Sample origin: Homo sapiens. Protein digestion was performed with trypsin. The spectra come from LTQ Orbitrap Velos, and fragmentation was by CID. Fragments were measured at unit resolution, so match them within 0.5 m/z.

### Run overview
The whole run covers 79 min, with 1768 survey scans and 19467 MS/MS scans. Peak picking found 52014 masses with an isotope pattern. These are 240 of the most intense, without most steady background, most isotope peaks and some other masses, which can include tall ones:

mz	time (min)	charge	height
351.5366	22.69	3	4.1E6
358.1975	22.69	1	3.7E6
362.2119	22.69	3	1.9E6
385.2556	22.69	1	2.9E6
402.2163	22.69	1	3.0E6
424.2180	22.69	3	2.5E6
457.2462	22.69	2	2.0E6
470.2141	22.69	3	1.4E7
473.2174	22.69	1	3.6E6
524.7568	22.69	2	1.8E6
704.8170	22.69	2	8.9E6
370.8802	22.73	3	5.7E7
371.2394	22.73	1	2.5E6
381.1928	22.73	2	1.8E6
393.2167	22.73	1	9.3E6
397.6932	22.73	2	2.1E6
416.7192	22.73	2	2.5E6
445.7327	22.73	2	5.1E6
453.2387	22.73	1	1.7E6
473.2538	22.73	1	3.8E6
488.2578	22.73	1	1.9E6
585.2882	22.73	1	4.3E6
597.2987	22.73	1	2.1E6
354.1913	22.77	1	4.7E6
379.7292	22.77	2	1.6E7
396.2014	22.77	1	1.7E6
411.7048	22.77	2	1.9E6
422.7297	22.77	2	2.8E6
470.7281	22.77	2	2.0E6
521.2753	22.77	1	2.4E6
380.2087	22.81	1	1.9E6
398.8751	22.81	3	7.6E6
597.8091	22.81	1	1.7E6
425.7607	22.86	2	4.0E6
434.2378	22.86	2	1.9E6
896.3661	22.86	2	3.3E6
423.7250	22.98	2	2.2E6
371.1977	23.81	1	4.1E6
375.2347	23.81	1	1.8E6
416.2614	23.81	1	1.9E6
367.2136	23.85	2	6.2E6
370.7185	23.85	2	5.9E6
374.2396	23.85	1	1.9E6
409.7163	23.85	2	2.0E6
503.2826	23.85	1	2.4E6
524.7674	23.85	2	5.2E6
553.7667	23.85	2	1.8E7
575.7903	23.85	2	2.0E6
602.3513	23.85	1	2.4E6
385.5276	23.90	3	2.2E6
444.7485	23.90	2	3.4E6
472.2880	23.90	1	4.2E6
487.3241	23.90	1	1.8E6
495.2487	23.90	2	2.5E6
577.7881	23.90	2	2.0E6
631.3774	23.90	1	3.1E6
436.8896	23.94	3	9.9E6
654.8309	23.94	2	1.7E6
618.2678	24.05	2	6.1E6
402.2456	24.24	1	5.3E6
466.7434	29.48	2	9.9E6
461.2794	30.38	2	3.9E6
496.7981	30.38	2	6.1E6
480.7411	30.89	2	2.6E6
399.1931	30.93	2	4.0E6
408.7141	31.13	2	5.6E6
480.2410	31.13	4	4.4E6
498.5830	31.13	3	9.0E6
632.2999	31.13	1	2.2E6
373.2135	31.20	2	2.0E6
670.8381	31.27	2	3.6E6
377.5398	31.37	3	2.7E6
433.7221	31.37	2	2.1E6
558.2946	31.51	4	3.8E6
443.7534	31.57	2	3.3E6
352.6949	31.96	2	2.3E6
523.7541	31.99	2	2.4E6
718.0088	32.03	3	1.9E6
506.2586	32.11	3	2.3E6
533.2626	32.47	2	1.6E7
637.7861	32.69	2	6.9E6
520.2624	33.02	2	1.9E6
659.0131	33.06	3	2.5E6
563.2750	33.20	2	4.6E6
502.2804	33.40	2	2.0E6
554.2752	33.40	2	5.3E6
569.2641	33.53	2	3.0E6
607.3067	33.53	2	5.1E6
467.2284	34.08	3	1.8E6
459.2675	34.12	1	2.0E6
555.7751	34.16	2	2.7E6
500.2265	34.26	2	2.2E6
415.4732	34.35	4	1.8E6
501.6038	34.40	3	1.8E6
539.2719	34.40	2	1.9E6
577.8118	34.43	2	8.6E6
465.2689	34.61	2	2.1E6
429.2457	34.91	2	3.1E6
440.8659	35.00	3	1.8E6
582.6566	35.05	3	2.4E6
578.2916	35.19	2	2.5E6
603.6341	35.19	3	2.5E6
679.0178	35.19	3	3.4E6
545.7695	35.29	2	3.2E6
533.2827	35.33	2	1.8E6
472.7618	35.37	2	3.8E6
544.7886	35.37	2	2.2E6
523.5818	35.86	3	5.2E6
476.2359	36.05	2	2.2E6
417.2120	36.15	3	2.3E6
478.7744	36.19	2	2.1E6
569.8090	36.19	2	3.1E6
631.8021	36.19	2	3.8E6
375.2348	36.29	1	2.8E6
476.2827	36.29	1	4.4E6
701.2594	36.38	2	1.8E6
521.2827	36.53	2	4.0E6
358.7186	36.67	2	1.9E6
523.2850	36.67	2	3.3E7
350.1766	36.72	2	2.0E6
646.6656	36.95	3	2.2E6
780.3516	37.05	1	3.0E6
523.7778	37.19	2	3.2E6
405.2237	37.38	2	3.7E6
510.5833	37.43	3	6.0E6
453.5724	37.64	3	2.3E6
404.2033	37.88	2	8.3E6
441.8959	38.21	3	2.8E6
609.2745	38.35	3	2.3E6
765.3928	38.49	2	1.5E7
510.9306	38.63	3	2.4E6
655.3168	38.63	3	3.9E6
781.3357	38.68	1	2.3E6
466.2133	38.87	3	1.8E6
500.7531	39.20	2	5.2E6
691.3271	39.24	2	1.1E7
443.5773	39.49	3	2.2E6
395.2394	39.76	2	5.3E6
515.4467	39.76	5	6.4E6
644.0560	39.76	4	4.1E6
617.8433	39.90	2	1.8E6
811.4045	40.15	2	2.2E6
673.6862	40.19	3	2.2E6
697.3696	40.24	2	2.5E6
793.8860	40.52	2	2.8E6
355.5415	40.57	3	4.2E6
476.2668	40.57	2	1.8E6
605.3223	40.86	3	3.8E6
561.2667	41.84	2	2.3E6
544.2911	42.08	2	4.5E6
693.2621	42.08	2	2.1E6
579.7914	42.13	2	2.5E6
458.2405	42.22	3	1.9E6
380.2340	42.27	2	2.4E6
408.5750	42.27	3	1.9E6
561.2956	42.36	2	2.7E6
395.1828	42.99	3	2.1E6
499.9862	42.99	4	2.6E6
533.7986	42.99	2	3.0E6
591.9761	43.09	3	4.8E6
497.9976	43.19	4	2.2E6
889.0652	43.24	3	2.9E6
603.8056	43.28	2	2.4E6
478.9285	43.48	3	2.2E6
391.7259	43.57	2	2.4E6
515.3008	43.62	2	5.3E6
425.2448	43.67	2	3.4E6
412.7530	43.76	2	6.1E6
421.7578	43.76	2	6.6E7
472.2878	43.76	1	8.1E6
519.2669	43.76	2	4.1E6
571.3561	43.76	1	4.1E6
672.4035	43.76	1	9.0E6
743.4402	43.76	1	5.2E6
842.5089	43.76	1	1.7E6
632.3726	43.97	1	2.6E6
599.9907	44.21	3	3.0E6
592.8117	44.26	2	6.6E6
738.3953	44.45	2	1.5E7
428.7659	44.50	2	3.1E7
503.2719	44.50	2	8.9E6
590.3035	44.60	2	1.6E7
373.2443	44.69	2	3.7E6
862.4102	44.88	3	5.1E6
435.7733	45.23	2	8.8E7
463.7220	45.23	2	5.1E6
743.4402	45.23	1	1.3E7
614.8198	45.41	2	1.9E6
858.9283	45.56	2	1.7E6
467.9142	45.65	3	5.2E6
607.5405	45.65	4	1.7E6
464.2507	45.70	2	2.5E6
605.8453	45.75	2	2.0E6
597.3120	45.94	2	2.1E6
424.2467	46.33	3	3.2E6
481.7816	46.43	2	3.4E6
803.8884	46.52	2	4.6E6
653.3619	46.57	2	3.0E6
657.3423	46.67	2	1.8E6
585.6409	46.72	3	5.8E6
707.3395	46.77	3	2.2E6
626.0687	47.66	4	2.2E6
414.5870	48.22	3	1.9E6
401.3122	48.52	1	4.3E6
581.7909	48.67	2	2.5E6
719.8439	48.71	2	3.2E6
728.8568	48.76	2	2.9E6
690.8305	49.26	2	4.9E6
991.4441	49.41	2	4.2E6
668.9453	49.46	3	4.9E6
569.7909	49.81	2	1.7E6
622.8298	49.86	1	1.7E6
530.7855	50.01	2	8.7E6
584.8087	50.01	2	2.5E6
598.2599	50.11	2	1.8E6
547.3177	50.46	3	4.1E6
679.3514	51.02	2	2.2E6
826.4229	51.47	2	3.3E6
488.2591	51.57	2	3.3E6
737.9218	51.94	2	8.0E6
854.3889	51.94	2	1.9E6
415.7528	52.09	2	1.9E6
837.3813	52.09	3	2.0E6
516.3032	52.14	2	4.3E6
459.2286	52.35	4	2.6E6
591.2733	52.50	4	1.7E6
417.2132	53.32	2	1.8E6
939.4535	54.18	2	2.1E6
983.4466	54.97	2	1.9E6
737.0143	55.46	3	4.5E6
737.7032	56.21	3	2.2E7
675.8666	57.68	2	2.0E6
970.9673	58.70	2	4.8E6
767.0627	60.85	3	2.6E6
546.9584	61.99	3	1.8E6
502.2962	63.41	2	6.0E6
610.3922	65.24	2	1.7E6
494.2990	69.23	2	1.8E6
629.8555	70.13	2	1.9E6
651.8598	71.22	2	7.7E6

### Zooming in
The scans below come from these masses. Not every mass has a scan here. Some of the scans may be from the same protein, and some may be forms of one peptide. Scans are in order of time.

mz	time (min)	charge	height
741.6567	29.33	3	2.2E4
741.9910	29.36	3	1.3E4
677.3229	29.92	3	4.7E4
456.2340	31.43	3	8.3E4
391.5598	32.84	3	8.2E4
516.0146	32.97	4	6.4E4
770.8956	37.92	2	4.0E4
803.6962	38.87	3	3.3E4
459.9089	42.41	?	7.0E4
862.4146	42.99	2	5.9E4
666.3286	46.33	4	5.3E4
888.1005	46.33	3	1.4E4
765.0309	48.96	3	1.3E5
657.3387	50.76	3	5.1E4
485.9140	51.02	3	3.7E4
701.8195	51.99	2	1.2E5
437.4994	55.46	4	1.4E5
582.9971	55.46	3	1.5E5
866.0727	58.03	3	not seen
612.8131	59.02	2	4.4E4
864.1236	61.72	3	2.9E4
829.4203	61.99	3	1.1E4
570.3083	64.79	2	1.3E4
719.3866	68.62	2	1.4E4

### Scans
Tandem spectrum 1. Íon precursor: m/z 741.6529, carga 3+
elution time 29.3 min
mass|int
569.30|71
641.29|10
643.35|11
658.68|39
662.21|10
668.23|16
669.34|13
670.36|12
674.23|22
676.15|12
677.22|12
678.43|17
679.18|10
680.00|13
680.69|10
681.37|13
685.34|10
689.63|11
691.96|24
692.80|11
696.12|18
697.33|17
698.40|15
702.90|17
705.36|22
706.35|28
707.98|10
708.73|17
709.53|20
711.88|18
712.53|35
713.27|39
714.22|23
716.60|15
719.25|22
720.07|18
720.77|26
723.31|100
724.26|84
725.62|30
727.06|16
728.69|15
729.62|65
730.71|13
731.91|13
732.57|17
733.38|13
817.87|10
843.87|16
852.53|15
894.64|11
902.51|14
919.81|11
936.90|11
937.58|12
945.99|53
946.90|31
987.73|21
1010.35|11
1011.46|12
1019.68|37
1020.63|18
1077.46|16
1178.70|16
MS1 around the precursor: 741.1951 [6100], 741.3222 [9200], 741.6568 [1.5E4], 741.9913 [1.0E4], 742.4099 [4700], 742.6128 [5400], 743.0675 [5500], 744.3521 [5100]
Candidates: {"SPM(+15.99)STNSSVHTGSDVEQDAEK as its M+1 isotope": "probable, 85%", "SP(+15.99)MSTNSSVHTGSDVEQDAEK as its M+1 isotope": "outside chance, 10%"}
These differ only in where the modification sits.
Protein: MYND-type zinc finger-containing chromatin reader ZMYND8 (ZMYND8, Q9ULU4)
Matched peaks (first sequence): [(719.25, "y6"), (1077.46, "y10"), (658.68, "y12 2+"), (707.98, "y13 2+"), (902.51, "y17 2+"), (945.99, "y18 2+"), (1019.68, "y19 2+"), (712.53, "y20 3+"), (702.90, "b14 2+")]

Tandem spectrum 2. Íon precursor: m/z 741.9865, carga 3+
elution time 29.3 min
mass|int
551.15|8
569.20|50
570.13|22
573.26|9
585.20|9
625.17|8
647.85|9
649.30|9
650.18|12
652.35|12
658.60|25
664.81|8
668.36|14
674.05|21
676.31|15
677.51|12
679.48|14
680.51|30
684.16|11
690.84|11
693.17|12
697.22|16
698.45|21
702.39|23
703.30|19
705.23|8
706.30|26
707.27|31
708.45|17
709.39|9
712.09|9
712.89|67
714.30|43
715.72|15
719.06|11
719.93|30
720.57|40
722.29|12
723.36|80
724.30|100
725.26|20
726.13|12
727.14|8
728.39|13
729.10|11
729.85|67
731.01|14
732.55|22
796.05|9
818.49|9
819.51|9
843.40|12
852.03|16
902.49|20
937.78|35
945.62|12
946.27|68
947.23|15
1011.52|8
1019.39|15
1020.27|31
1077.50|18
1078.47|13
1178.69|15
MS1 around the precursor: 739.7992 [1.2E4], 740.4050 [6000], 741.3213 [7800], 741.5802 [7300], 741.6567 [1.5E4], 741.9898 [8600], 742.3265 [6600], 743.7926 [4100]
Candidates: {"SPM(+15.99)STNSSVHTGSDVEQDAEK as its M+2 isotope": "probable, 90%", "SP(+15.99)MSTNSSVHTGSDVEQDAEK as its M+2 isotope": "outside chance, 5%"}
These differ only in where the modification sits.
Protein: MYND-type zinc finger-containing chromatin reader ZMYND8 (ZMYND8, Q9ULU4)
Matched peaks (first sequence): [(818.49, "y7"), (1020.27, "y9"), (1077.50, "y10"), (658.60, "y12 2+"), (852.03, "y16 2+"), (902.49, "y17 2+"), (946.27, "y18 2+"), (1019.39, "y19 2+"), (573.26, "b11 2+ or y5-NH3"), (1078.47, "y10 M+1")]

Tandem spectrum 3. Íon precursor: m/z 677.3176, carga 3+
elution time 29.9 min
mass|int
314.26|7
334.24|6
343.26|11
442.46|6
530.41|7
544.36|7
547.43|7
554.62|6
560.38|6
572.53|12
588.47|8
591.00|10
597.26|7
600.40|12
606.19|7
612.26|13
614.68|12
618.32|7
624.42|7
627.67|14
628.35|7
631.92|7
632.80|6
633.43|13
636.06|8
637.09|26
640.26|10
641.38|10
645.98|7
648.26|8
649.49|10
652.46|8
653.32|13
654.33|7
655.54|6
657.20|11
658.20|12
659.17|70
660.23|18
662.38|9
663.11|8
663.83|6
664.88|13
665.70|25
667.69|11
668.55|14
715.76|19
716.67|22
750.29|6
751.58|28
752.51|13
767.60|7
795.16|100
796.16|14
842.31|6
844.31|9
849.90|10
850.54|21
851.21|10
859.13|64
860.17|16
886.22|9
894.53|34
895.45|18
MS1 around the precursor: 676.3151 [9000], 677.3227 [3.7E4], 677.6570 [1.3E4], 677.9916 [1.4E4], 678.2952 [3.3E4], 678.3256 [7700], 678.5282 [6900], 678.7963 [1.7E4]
Candidates: {"GGQAQSAASGAEQTEKADAPR": "probable, 90%"}
Protein: Zinc finger and BTB domain-containing protein 17 (ZBTB17, Q13105)
Matched peaks: [(343.26, "y3"), (657.20, "y6"), (637.09, "y12 2+"), (715.76, "y14 2+"), (795.16, "y16 2+"), (859.13, "y17 2+"), (894.53, "y18 2+"), (314.26, "b4"), (600.40, "b7"), (844.31, "b18 2+"), (653.32, "b8-H2O"), (751.58, "y15 2+ or b16 2+")]

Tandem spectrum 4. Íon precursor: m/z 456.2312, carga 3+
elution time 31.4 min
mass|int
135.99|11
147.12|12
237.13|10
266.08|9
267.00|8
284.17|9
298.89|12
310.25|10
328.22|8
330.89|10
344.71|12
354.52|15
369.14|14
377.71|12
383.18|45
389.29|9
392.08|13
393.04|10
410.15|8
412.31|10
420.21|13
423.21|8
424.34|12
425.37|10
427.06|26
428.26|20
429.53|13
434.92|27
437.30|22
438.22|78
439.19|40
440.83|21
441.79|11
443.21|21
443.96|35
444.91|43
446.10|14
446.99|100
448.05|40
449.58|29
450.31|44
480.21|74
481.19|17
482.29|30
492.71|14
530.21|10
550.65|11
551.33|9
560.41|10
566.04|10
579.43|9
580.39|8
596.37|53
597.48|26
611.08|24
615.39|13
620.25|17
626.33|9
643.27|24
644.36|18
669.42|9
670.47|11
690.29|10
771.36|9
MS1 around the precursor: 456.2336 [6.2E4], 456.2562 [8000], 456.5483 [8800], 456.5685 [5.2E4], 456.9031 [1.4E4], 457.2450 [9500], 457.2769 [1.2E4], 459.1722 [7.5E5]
Candidates: {"HEVNYQNVVHK": "secure, 99%"}
Protein: Zinc finger MYM-type protein 4 (ZMYM4, Q5VZL5)
Matched peaks: [(147.12, "y1"), (284.17, "y2"), (383.18, "y3"), (482.29, "y4"), (596.37, "y5"), (298.89, "y5 2+"), (615.39, "y10 2+"), (480.21, "b4"), (643.27, "b5"), (771.36, "b6"), (443.21, "b7 2+"), (611.08, "b10 2+"), (450.31, "prec-H2O 3+"), (135.99, "immonium Y"), (481.19, "b4 M+1"), (597.48, "y5 M+1")]

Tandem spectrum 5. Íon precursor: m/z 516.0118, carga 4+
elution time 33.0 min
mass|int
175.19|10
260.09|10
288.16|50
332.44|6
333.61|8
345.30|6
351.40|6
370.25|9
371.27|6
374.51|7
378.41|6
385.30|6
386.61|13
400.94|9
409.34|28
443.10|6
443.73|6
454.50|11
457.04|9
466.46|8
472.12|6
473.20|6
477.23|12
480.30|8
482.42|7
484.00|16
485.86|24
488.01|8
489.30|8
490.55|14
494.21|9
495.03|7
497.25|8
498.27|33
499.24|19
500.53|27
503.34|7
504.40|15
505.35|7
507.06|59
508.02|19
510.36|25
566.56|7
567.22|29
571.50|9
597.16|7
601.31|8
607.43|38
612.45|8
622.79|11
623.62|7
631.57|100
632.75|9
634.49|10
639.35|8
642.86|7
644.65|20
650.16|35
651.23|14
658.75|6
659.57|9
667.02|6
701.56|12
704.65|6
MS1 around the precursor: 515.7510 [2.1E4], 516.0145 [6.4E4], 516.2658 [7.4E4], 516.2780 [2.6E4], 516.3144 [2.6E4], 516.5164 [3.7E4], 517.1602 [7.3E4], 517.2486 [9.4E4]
Candidates: {"IEKTDNVEVTDGENKEIK": "secure, 99%"}
Protein: PHD finger protein 3 (PHF3, Q92576)
Matched peaks: [(631.57, "y5"), (567.22, "y10 2+"), (607.43, "y16 3+"), (650.16, "y17 3+"), (701.56, "b6"), (400.94, "b7 2+"), (500.53, "y4-NH3"), (454.50, "b4-H2O or y12 3+"), (632.75, "y5 M+1")]

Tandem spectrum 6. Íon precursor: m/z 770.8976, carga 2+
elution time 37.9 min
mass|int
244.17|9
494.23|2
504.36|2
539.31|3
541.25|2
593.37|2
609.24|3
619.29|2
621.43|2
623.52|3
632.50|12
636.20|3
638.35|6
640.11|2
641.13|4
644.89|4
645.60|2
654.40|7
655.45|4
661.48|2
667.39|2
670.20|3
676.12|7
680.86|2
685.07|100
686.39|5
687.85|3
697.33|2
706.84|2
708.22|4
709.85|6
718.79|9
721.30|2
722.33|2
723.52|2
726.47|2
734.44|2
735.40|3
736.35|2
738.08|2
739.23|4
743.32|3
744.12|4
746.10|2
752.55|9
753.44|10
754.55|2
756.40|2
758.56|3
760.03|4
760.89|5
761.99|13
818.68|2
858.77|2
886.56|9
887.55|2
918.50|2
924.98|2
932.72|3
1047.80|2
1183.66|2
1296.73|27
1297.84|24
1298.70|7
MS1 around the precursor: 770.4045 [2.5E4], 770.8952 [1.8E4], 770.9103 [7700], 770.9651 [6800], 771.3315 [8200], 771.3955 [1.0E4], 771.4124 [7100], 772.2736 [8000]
Candidates: {"ATPPKQPIVDTSAES": "secure, 99%"}
Protein: Rapamycin-insensitive companion of mTOR (RICTOR, Q6R327)
Matched peaks: [(494.23, "y5"), (609.24, "y6"), (708.22, "y7"), (918.50, "y9"), (685.07, "y13 2+"), (735.40, "y14 2+"), (623.52, "b6"), (932.72, "b9"), (718.79, "b14 2+"), (761.99, "prec-H2O 2+")]

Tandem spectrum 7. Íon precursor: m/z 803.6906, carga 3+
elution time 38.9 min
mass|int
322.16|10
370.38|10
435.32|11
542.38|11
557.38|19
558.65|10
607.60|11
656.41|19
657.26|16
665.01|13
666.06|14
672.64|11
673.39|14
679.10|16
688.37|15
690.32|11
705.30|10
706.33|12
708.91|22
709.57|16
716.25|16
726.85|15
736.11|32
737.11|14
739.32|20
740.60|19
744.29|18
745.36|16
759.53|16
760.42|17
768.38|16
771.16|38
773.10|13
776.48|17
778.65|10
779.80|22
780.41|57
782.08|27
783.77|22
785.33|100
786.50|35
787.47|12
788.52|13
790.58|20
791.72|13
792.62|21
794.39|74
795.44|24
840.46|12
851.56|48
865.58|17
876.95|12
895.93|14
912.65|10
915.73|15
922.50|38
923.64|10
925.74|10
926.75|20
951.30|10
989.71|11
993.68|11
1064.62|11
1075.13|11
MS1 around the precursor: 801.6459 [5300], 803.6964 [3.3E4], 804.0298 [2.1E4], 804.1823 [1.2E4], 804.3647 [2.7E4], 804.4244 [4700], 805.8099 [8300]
Candidates: {"(+42.01)-SDQKKEEEEEAAAAAAM(+15.99)ATEGGK": "probable, 90%"}
Protein: Transcription factor Sp4 (SP4, Q02446)
Matched peaks: [(780.41, "y8"), (851.56, "y9"), (922.50, "y10"), (993.68, "y11"), (1064.62, "y12"), (673.39, "b11 2+"), (708.91, "b12 2+"), (744.29, "b13 2+"), (1075.13, "b20 2+"), (771.16, "b14-H2O 2+"), (736.11, "b21 3+ or b13-NH3 2+"), (923.64, "y10 M+1")]

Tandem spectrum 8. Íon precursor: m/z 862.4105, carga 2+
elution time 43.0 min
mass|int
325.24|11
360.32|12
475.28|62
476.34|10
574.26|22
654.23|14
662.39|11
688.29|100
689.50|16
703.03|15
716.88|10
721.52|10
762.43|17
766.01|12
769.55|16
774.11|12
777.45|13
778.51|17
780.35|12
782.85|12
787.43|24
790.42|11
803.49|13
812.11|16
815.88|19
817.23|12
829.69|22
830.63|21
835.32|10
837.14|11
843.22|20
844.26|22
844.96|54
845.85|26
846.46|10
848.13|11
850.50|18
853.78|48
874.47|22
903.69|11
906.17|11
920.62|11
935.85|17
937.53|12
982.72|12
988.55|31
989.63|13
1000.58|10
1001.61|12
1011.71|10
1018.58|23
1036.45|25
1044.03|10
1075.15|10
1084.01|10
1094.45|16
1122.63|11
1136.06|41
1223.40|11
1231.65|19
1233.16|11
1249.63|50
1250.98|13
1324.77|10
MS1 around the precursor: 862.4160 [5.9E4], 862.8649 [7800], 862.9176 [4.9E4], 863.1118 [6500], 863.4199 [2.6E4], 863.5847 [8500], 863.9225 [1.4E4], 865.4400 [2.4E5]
Candidates: {"AVTETSFNSVNVN(+0.98)GQR": "probable, 90%", "AVTETSFNSVNVNGQ(+0.98)R": "outside chance, 5%"}
These differ only in where the modification sits.
Protein: Abnormal spindle-like microcephaly-associated protein (ASPM, Q8IZT6)
Matched peaks (first sequence): [(360.32, "y3"), (475.28, "y4"), (574.26, "y5"), (688.29, "y6"), (787.43, "y7"), (874.47, "y8"), (988.55, "y9"), (662.39, "y12 2+"), (777.45, "y14 2+"), (850.50, "b8"), (937.53, "b9"), (1036.45, "b10"), (1249.63, "b12"), (1018.58, "b10-H2O"), (1231.65, "b12-H2O"), (853.78, "prec-H2O 2+"), (476.34, "y4 M+1"), (989.63, "y9 M+1")]

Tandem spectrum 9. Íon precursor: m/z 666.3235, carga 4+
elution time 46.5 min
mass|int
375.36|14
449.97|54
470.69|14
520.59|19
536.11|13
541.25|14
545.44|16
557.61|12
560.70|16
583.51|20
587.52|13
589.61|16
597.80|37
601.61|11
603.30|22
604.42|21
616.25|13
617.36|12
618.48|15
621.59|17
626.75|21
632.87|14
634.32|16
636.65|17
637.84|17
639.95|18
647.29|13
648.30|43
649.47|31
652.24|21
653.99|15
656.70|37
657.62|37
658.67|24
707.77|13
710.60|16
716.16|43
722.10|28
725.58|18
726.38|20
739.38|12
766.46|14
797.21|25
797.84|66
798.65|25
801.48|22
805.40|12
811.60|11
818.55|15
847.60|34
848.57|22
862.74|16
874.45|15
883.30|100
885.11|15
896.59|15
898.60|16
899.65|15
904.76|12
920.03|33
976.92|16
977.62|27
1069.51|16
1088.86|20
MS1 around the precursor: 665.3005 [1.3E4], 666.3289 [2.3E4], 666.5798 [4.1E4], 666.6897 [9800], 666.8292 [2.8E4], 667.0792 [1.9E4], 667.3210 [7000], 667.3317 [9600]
Candidates: {"IKEEPLDDEYDKAM(+15.99)APQQGLLDK": "secure, 99%"}
Protein: Zinc finger MYM-type protein 4 (ZMYM4, Q5VZL5)
Matched peaks: [(375.36, "y3"), (545.44, "y5"), (801.48, "y7"), (898.60, "y8"), (449.97, "y8 2+"), (716.16, "y13 2+"), (797.84, "y14 2+"), (976.92, "y17 2+"), (470.69, "b8 2+"), (1069.51, "b9"), (847.60, "b14 2+"), (883.30, "b15 2+")]

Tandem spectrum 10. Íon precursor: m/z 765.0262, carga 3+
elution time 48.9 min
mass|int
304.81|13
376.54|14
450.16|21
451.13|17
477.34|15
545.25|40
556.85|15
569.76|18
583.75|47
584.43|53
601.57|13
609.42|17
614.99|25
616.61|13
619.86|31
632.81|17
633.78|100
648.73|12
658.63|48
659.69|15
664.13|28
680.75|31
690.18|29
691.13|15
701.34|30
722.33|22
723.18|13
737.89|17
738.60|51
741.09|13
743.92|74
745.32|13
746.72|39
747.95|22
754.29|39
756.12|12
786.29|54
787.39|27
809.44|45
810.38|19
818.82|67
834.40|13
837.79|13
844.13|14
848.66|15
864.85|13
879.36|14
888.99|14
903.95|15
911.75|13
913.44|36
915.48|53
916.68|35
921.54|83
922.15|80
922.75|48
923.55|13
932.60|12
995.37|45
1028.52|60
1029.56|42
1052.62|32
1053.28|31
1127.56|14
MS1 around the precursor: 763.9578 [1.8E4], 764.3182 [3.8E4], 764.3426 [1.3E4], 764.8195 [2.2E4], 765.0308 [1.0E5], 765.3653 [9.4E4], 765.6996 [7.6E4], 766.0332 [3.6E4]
Candidates: {"(+42.01)-M(+15.99)DFPQHSQHVLEQLNQQR": "secure, 99%"}
Protein: Zinc finger and BTB domain-containing protein 17 (ZBTB17, Q13105)
Matched peaks: [(545.25, "y4"), (786.29, "y6"), (915.48, "y7"), (1028.52, "y8"), (1127.56, "y9"), (632.81, "y10 2+"), (921.54, "y15 2+"), (614.99, "y15 3+"), (995.37, "y16 2+"), (1052.62, "y17 2+"), (690.18, "b11 2+"), (754.29, "b12 2+"), (818.82, "b13 2+"), (745.32, "b12-H2O 2+"), (583.75, "b9 2+ or b14 3+"), (787.39, "y6 M+1"), (1029.56, "y8 M+1")]

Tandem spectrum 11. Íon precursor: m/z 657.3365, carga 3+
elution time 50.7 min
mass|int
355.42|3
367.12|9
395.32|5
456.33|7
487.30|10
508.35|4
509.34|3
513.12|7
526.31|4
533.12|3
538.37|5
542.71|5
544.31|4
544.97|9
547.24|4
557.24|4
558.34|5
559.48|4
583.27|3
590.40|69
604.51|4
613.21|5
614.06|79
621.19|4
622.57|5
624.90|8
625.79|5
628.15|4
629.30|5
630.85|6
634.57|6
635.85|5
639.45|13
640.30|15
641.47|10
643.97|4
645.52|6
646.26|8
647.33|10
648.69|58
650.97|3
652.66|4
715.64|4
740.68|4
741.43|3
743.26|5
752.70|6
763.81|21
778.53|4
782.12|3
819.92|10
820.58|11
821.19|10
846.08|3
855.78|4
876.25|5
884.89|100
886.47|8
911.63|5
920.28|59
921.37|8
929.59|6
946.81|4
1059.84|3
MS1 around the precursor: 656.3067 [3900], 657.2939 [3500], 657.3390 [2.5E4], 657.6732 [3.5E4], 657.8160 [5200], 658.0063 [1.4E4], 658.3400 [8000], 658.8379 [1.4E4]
Candidates: {"NM(+15.99)GKPAQPALSREELEAL": "probable, 90%", "NMGKP(+15.99)AQPALSREELEAL": "outside chance, 10%"}
These differ only in where the modification sits.
Protein: RNA cytidine acetyltransferase (NAT10, Q9H0A0)
Matched peaks (first sequence): [(544.31, "b5"), (743.26, "b7"), (763.81, "b14 2+"), (819.92, "b15 2+"), (884.89, "b16 2+"), (590.40, "b16 3+"), (920.28, "b17 2+"), (614.06, "b17 3+ or y11 2+")]

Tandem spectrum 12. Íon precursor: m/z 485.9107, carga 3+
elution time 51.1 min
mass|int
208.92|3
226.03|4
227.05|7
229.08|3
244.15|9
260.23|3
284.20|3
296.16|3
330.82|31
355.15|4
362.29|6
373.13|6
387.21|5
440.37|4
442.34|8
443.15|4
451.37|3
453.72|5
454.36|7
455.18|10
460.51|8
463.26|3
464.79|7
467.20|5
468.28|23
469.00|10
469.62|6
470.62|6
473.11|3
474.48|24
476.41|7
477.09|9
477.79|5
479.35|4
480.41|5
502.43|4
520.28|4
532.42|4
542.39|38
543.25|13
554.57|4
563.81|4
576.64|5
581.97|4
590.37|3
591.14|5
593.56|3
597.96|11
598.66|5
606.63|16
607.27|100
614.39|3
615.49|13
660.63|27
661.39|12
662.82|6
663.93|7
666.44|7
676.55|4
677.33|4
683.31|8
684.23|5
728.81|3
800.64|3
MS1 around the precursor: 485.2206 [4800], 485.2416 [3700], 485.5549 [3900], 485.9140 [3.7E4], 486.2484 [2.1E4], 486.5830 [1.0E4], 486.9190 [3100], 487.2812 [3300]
Candidates: unknown

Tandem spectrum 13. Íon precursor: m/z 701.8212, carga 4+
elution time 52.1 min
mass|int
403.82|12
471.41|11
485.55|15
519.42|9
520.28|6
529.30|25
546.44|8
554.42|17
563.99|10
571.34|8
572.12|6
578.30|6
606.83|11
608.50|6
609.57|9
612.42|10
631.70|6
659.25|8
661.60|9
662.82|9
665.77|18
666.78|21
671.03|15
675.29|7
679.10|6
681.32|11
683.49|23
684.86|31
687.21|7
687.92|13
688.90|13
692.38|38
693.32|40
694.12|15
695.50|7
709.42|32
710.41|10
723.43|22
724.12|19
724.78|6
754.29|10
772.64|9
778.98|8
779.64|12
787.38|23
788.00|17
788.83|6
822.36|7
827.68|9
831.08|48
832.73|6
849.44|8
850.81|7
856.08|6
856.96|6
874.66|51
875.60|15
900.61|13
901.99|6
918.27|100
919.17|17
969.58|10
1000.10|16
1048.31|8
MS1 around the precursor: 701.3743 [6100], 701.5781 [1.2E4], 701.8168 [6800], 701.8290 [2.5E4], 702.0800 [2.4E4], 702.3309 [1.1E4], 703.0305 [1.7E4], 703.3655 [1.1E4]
Candidates: {"ASHHIYPYSSSQ(+0.98)DDEEWLRPVMR": "uncertain, 60%", "ASHHIYPYSSSQDDEEWLRPVMR as its M+1 isotope": "outside chance, 25%"}
The extra dalton could be deamidation or an isotope peak.
Protein: SWI/SNF complex subunit SMARCC1 (SMARCC1, Q92922)
Matched peaks (first sequence): [(608.50, "y9 2+"), (723.43, "y11 2+"), (788.00, "y12 2+"), (874.66, "y14 2+"), (918.27, "y15 2+"), (1000.10, "y16 2+"), (546.44, "b5"), (709.42, "b6"), (403.82, "b7 2+"), (969.58, "b8"), (831.08, "y13 2+ or y20-H2O 3+"), (710.41, "b6 M+1")]

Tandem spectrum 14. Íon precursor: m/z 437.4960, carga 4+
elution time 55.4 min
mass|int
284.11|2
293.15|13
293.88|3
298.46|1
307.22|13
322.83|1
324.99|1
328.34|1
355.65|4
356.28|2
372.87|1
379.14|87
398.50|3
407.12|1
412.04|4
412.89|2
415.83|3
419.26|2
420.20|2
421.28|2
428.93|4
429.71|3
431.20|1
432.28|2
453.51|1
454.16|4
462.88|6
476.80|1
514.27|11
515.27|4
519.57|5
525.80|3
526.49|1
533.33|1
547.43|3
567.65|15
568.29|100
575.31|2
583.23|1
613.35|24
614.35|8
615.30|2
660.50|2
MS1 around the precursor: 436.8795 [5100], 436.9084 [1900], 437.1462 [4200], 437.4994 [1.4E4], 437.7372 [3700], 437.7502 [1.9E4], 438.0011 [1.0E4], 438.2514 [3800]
Candidates: {"VREEVPLELVEAHVK": "secure, 99%"}
Protein: SWI/SNF complex subunit SMARCC1 (SMARCC1, Q92922)
Matched peaks: [(398.50, "y7 2+"), (462.88, "y8 2+"), (519.57, "y9 2+"), (568.29, "y10 2+"), (379.14, "y10 3+"), (514.27, "b4"), (613.35, "b5"), (307.22, "b5 2+"), (515.27, "b4 M+1"), (614.35, "b5 M+1")]

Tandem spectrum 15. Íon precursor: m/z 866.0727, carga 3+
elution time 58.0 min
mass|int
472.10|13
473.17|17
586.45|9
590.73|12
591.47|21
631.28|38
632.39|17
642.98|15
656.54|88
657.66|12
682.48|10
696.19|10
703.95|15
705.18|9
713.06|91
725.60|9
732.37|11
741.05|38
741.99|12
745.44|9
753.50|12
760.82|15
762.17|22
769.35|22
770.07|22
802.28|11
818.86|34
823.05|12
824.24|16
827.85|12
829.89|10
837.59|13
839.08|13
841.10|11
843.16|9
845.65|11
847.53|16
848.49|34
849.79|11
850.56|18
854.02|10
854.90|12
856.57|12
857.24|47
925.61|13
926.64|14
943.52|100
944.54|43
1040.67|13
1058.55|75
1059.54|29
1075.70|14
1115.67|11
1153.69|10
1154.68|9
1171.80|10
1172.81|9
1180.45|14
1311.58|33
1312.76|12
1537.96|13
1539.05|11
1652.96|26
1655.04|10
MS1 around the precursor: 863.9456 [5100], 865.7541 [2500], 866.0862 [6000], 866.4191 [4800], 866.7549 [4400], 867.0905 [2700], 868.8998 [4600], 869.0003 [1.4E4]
Candidates: {"TPYTPNSQYQMLLDPTNPSAGTAK as its M+1 isotope": "favoured, 70%", "TPYTPN(+0.98)SQYQMLLDPTNPSAGTAK": "outside chance, 10%", "another sequence or form": "outside chance, 20%"}
Protein: MYND-type zinc finger-containing chromatin reader ZMYND8 (ZMYND8, Q9ULU4), if the peptide is right
Matched peaks (first sequence): [(631.28, "y7"), (745.44, "y8"), (943.52, "y10"), (1058.55, "y11"), (586.45, "y12 2+"), (642.98, "y13 2+"), (854.02, "y16 2+"), (1311.58, "b11"), (656.54, "b11 2+"), (713.06, "b12 2+"), (769.35, "b13 2+"), (703.95, "b12-H2O 2+"), (1180.45, "b10 or b22-H2O 2+"), (632.39, "y7 M+1"), (944.54, "y10 M+1"), (1059.54, "y11 M+1"), (1312.76, "b11 M+1")]

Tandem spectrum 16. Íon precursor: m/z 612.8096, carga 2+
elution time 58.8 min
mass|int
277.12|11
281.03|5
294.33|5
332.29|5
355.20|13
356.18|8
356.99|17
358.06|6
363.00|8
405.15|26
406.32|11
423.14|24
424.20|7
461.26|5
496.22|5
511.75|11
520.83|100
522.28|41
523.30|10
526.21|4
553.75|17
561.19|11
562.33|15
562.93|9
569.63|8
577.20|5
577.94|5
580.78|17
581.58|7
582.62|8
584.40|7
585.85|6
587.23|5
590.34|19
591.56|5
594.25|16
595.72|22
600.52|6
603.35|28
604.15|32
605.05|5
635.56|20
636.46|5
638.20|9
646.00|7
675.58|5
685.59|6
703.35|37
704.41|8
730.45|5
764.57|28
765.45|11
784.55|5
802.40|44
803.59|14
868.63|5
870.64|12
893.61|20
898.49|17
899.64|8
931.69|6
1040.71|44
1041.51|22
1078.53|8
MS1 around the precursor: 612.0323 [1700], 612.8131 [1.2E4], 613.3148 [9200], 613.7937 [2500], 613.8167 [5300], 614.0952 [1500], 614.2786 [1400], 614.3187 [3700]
Candidates: {"AIFEELVEM(+15.99)K": "secure, 99%"}
Protein: Abnormal spindle-like microcephaly-associated protein (ASPM, Q8IZT6)
Matched peaks: [(294.33, "y2"), (423.14, "y3"), (522.28, "y4"), (635.56, "y5"), (764.57, "y6"), (893.61, "y7"), (1040.71, "y8"), (520.83, "y8 2+"), (332.29, "b3"), (461.26, "b4"), (590.34, "b5"), (703.35, "b6"), (802.40, "b7"), (931.69, "b8"), (1078.53, "b9"), (277.12, "y2-NH3"), (405.15, "y3-H2O"), (784.55, "b7-H2O"), (604.15, "prec-H2O 2+"), (424.20, "y3 M+1"), (523.30, "y4 M+1"), (636.46, "y5 M+1"), (704.41, "b6 M+1"), (765.45, "y6 M+1"), (803.59, "b7 M+1"), (1041.51, "y8 M+1")]

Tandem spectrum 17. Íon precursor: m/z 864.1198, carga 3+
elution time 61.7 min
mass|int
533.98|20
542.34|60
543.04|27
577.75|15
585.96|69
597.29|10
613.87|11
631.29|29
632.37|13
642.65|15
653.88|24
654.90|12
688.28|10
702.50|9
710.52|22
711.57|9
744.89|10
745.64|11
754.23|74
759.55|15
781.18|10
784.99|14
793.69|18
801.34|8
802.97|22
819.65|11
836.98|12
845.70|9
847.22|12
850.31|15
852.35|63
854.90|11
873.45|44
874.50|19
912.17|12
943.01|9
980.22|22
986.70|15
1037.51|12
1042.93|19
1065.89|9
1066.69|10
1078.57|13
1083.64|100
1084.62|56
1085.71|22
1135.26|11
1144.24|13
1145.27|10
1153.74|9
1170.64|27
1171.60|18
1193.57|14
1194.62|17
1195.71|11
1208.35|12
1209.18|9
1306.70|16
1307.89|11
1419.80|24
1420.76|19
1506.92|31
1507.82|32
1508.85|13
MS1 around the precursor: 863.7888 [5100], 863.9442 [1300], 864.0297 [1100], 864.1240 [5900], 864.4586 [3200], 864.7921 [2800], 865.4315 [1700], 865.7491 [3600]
Candidates: {"ALSYASLDKEDLLSPINQNTLQR as its M+1 isotope": "favoured, 75%", "another sequence or form": "outside chance, 25%"}
Protein: Rapamycin-insensitive companion of mTOR (RICTOR, Q6R327), if the peptide is right
Matched peaks: [(631.29, "y5"), (759.55, "y6"), (873.45, "y7"), (986.70, "y8"), (1083.64, "y9"), (542.34, "y9 2+"), (1170.64, "y10"), (585.96, "y10 2+"), (642.65, "y11 2+"), (1042.93, "y18 2+"), (1078.57, "b10"), (1193.57, "b11"), (597.29, "b11 2+"), (1306.70, "b12"), (653.88, "b12 2+"), (1419.80, "b13"), (710.52, "b13 2+"), (1506.92, "b14"), (754.23, "b14 2+"), (980.22, "b18 2+"), (1037.51, "b19 2+"), (1144.24, "b21 2+"), (1208.35, "b22 2+"), (744.89, "b14-H2O 2+"), (1135.26, "b21-H2O 2+"), (632.37, "y5 M+1"), (874.50, "y7 M+1"), (1084.62, "y9 M+1"), (1171.60, "y10 M+1"), (1307.89, "b12 M+1"), (1420.76, "b13 M+1"), (1507.82, "b14 M+1")]

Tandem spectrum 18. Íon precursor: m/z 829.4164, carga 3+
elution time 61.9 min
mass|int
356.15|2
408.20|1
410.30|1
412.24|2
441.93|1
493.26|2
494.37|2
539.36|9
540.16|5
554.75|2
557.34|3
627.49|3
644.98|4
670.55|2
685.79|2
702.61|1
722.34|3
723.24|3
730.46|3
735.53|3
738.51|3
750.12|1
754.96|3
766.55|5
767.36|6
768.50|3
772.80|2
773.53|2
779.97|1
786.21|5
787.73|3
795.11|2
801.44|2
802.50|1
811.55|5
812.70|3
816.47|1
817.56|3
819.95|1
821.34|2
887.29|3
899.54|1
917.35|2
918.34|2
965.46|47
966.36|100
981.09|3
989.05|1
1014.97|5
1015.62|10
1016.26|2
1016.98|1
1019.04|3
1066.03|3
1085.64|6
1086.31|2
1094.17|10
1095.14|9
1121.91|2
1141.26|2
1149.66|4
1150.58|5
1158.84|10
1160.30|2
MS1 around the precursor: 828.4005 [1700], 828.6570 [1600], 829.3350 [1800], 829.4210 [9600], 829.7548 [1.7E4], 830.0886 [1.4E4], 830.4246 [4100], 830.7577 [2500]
Candidates: {"GIEGTVPYVTTDYNFKLPGASEK": "probable, 90%"}
Protein: Polynucleotide 5'-hydroxyl-kinase NOL9 (NOL9, Q5SY16)
Matched peaks: [(627.49, "y11 2+"), (735.53, "y13 2+"), (965.46, "y17 2+"), (1014.97, "y18 2+"), (1094.17, "y20 2+"), (1158.84, "y21 2+"), (557.34, "b6"), (817.56, "b8"), (811.55, "y8-H2O"), (539.36, "b6-H2O"), (812.70, "y8-H2O M+1")]

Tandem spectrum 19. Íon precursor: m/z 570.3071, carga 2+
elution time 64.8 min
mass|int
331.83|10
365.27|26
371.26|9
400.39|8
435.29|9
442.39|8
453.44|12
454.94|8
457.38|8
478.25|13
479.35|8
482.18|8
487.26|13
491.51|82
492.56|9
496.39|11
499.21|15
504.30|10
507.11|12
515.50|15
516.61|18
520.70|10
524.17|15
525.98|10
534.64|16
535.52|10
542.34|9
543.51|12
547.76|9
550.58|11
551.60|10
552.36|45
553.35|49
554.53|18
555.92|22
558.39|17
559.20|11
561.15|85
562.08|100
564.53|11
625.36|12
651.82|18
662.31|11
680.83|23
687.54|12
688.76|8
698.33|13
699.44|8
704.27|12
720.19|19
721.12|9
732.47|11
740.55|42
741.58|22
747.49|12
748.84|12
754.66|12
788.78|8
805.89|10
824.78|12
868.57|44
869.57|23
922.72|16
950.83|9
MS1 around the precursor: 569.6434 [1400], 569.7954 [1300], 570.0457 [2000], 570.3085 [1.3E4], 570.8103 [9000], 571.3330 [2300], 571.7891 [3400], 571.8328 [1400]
Candidates: {"ASIQDFIFAK": "secure, 99%"}
Protein: DNA polymerase zeta catalytic subunit (REV3L, O60673)
Matched peaks: [(365.27, "y3"), (478.25, "y4"), (625.36, "y5"), (740.55, "y6"), (868.57, "y7"), (491.51, "y8 2+"), (400.39, "b4"), (515.50, "b5"), (662.31, "b6"), (922.72, "b8"), (561.15, "prec-H2O 2+"), (741.58, "y6 M+1"), (869.57, "y7 M+1")]

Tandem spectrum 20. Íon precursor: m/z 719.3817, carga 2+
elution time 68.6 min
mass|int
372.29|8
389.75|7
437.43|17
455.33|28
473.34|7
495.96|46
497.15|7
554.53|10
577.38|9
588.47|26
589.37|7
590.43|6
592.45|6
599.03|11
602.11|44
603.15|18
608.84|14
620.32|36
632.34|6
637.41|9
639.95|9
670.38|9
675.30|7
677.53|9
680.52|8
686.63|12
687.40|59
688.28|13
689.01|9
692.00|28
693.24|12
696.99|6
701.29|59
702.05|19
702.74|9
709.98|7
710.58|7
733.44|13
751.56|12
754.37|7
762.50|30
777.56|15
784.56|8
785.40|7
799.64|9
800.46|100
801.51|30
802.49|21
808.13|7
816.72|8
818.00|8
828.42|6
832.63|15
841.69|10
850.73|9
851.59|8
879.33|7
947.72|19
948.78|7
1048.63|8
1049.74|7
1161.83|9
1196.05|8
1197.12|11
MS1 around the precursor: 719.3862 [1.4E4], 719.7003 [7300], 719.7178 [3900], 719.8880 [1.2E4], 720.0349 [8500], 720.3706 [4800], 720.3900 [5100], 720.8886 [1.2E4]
Candidates: {"EIM(+15.99)TFLVNDVLK": "secure, 99%"}
Protein: Abnormal spindle-like microcephaly-associated protein (ASPM, Q8IZT6)
Matched peaks: [(588.47, "y5"), (687.40, "y6"), (800.46, "y7"), (947.72, "y8"), (1048.63, "y9"), (751.56, "b6"), (850.73, "b7"), (372.29, "b3-H2O"), (473.34, "b4-H2O"), (620.32, "b5-H2O"), (733.44, "b6-H2O"), (832.63, "b7-H2O"), (710.58, "prec-H2O 2+"), (589.37, "y5 M+1"), (688.28, "y6 M+1"), (801.51, "y7 M+1"), (948.78, "y8 M+1")]

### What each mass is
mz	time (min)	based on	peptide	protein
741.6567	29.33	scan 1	SPM(+15.99)STNSSVHTGSDVEQDAEK as its M+1 isotope (site uncertain)	ZMYND8
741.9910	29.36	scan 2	SPM(+15.99)STNSSVHTGSDVEQDAEK as its M+2 isotope (site uncertain)	ZMYND8
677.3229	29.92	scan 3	GGQAQSAASGAEQTEKADAPR	ZBTB17
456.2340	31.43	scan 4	HEVNYQNVVHK	ZMYM4
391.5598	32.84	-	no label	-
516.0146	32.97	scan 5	IEKTDNVEVTDGENKEIK	PHF3
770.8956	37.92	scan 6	ATPPKQPIVDTSAES	RICTOR
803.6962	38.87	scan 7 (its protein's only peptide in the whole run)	(+42.01)-SDQKKEEEEEAAAAAAM(+15.99)ATEGGK	SP4 (rests on one peptide)
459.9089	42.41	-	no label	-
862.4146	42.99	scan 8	AVTETSFNSVNVN(+0.98)GQR (site uncertain)	ASPM
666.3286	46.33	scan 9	IKEEPLDDEYDKAM(+15.99)APQQGLLDK	ZMYM4
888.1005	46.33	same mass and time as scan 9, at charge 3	IKEEPLDDEYDKAM(+15.99)APQQGLLDK	ZMYM4
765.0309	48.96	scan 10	(+42.01)-M(+15.99)DFPQHSQHVLEQLNQQR	ZBTB17
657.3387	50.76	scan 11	NM(+15.99)GKPAQPALSREELEAL (site uncertain)	NAT10
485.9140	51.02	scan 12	no label	-
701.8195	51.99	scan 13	ASHHIYPYSSSQ(+0.98)DDEEWLRPVMR (uncertain)	SMARCC1
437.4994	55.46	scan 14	VREEVPLELVEAHVK	SMARCC1
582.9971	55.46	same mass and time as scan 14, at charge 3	VREEVPLELVEAHVK	SMARCC1
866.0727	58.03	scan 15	TPYTPNSQYQMLLDPTNPSAGTAK as its M+1 isotope (uncertain)	ZMYND8, if the peptide is right
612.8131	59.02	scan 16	AIFEELVEM(+15.99)K	ASPM
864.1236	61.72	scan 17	ALSYASLDKEDLLSPINQNTLQR as its M+1 isotope (uncertain)	RICTOR, if the peptide is right
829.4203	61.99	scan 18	GIEGTVPYVTTDYNFKLPGASEK	NOL9
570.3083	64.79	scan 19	ASIQDFIFAK	REV3L
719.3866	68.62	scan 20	EIM(+15.99)TFLVNDVLK	ASPM

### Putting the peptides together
- Scans 3 and 10: 2 peptides of Zinc finger and BTB domain-containing protein 17 (ZBTB17, Q13105). These scans cover residues 1-18 and 170-190 of its 803 residues.
- Scans 4 and 9: 2 peptides of Zinc finger MYM-type protein 4 (ZMYM4, Q5VZL5). These scans cover residues 249-271 and 455-465 of its 1548 residues.
- Scans 8, 16 and 20: 3 peptides of Abnormal spindle-like microcephaly-associated protein (ASPM, Q8IZT6). These scans cover residues 120-131, 275-290 and 449-458 of its 3477 residues.
- Scans 13 and 14: 2 peptides of SWI/SNF complex subunit SMARCC1 (SMARCC1, Q92922). These scans cover residues 202-224 and 725-739 of its 1105 residues.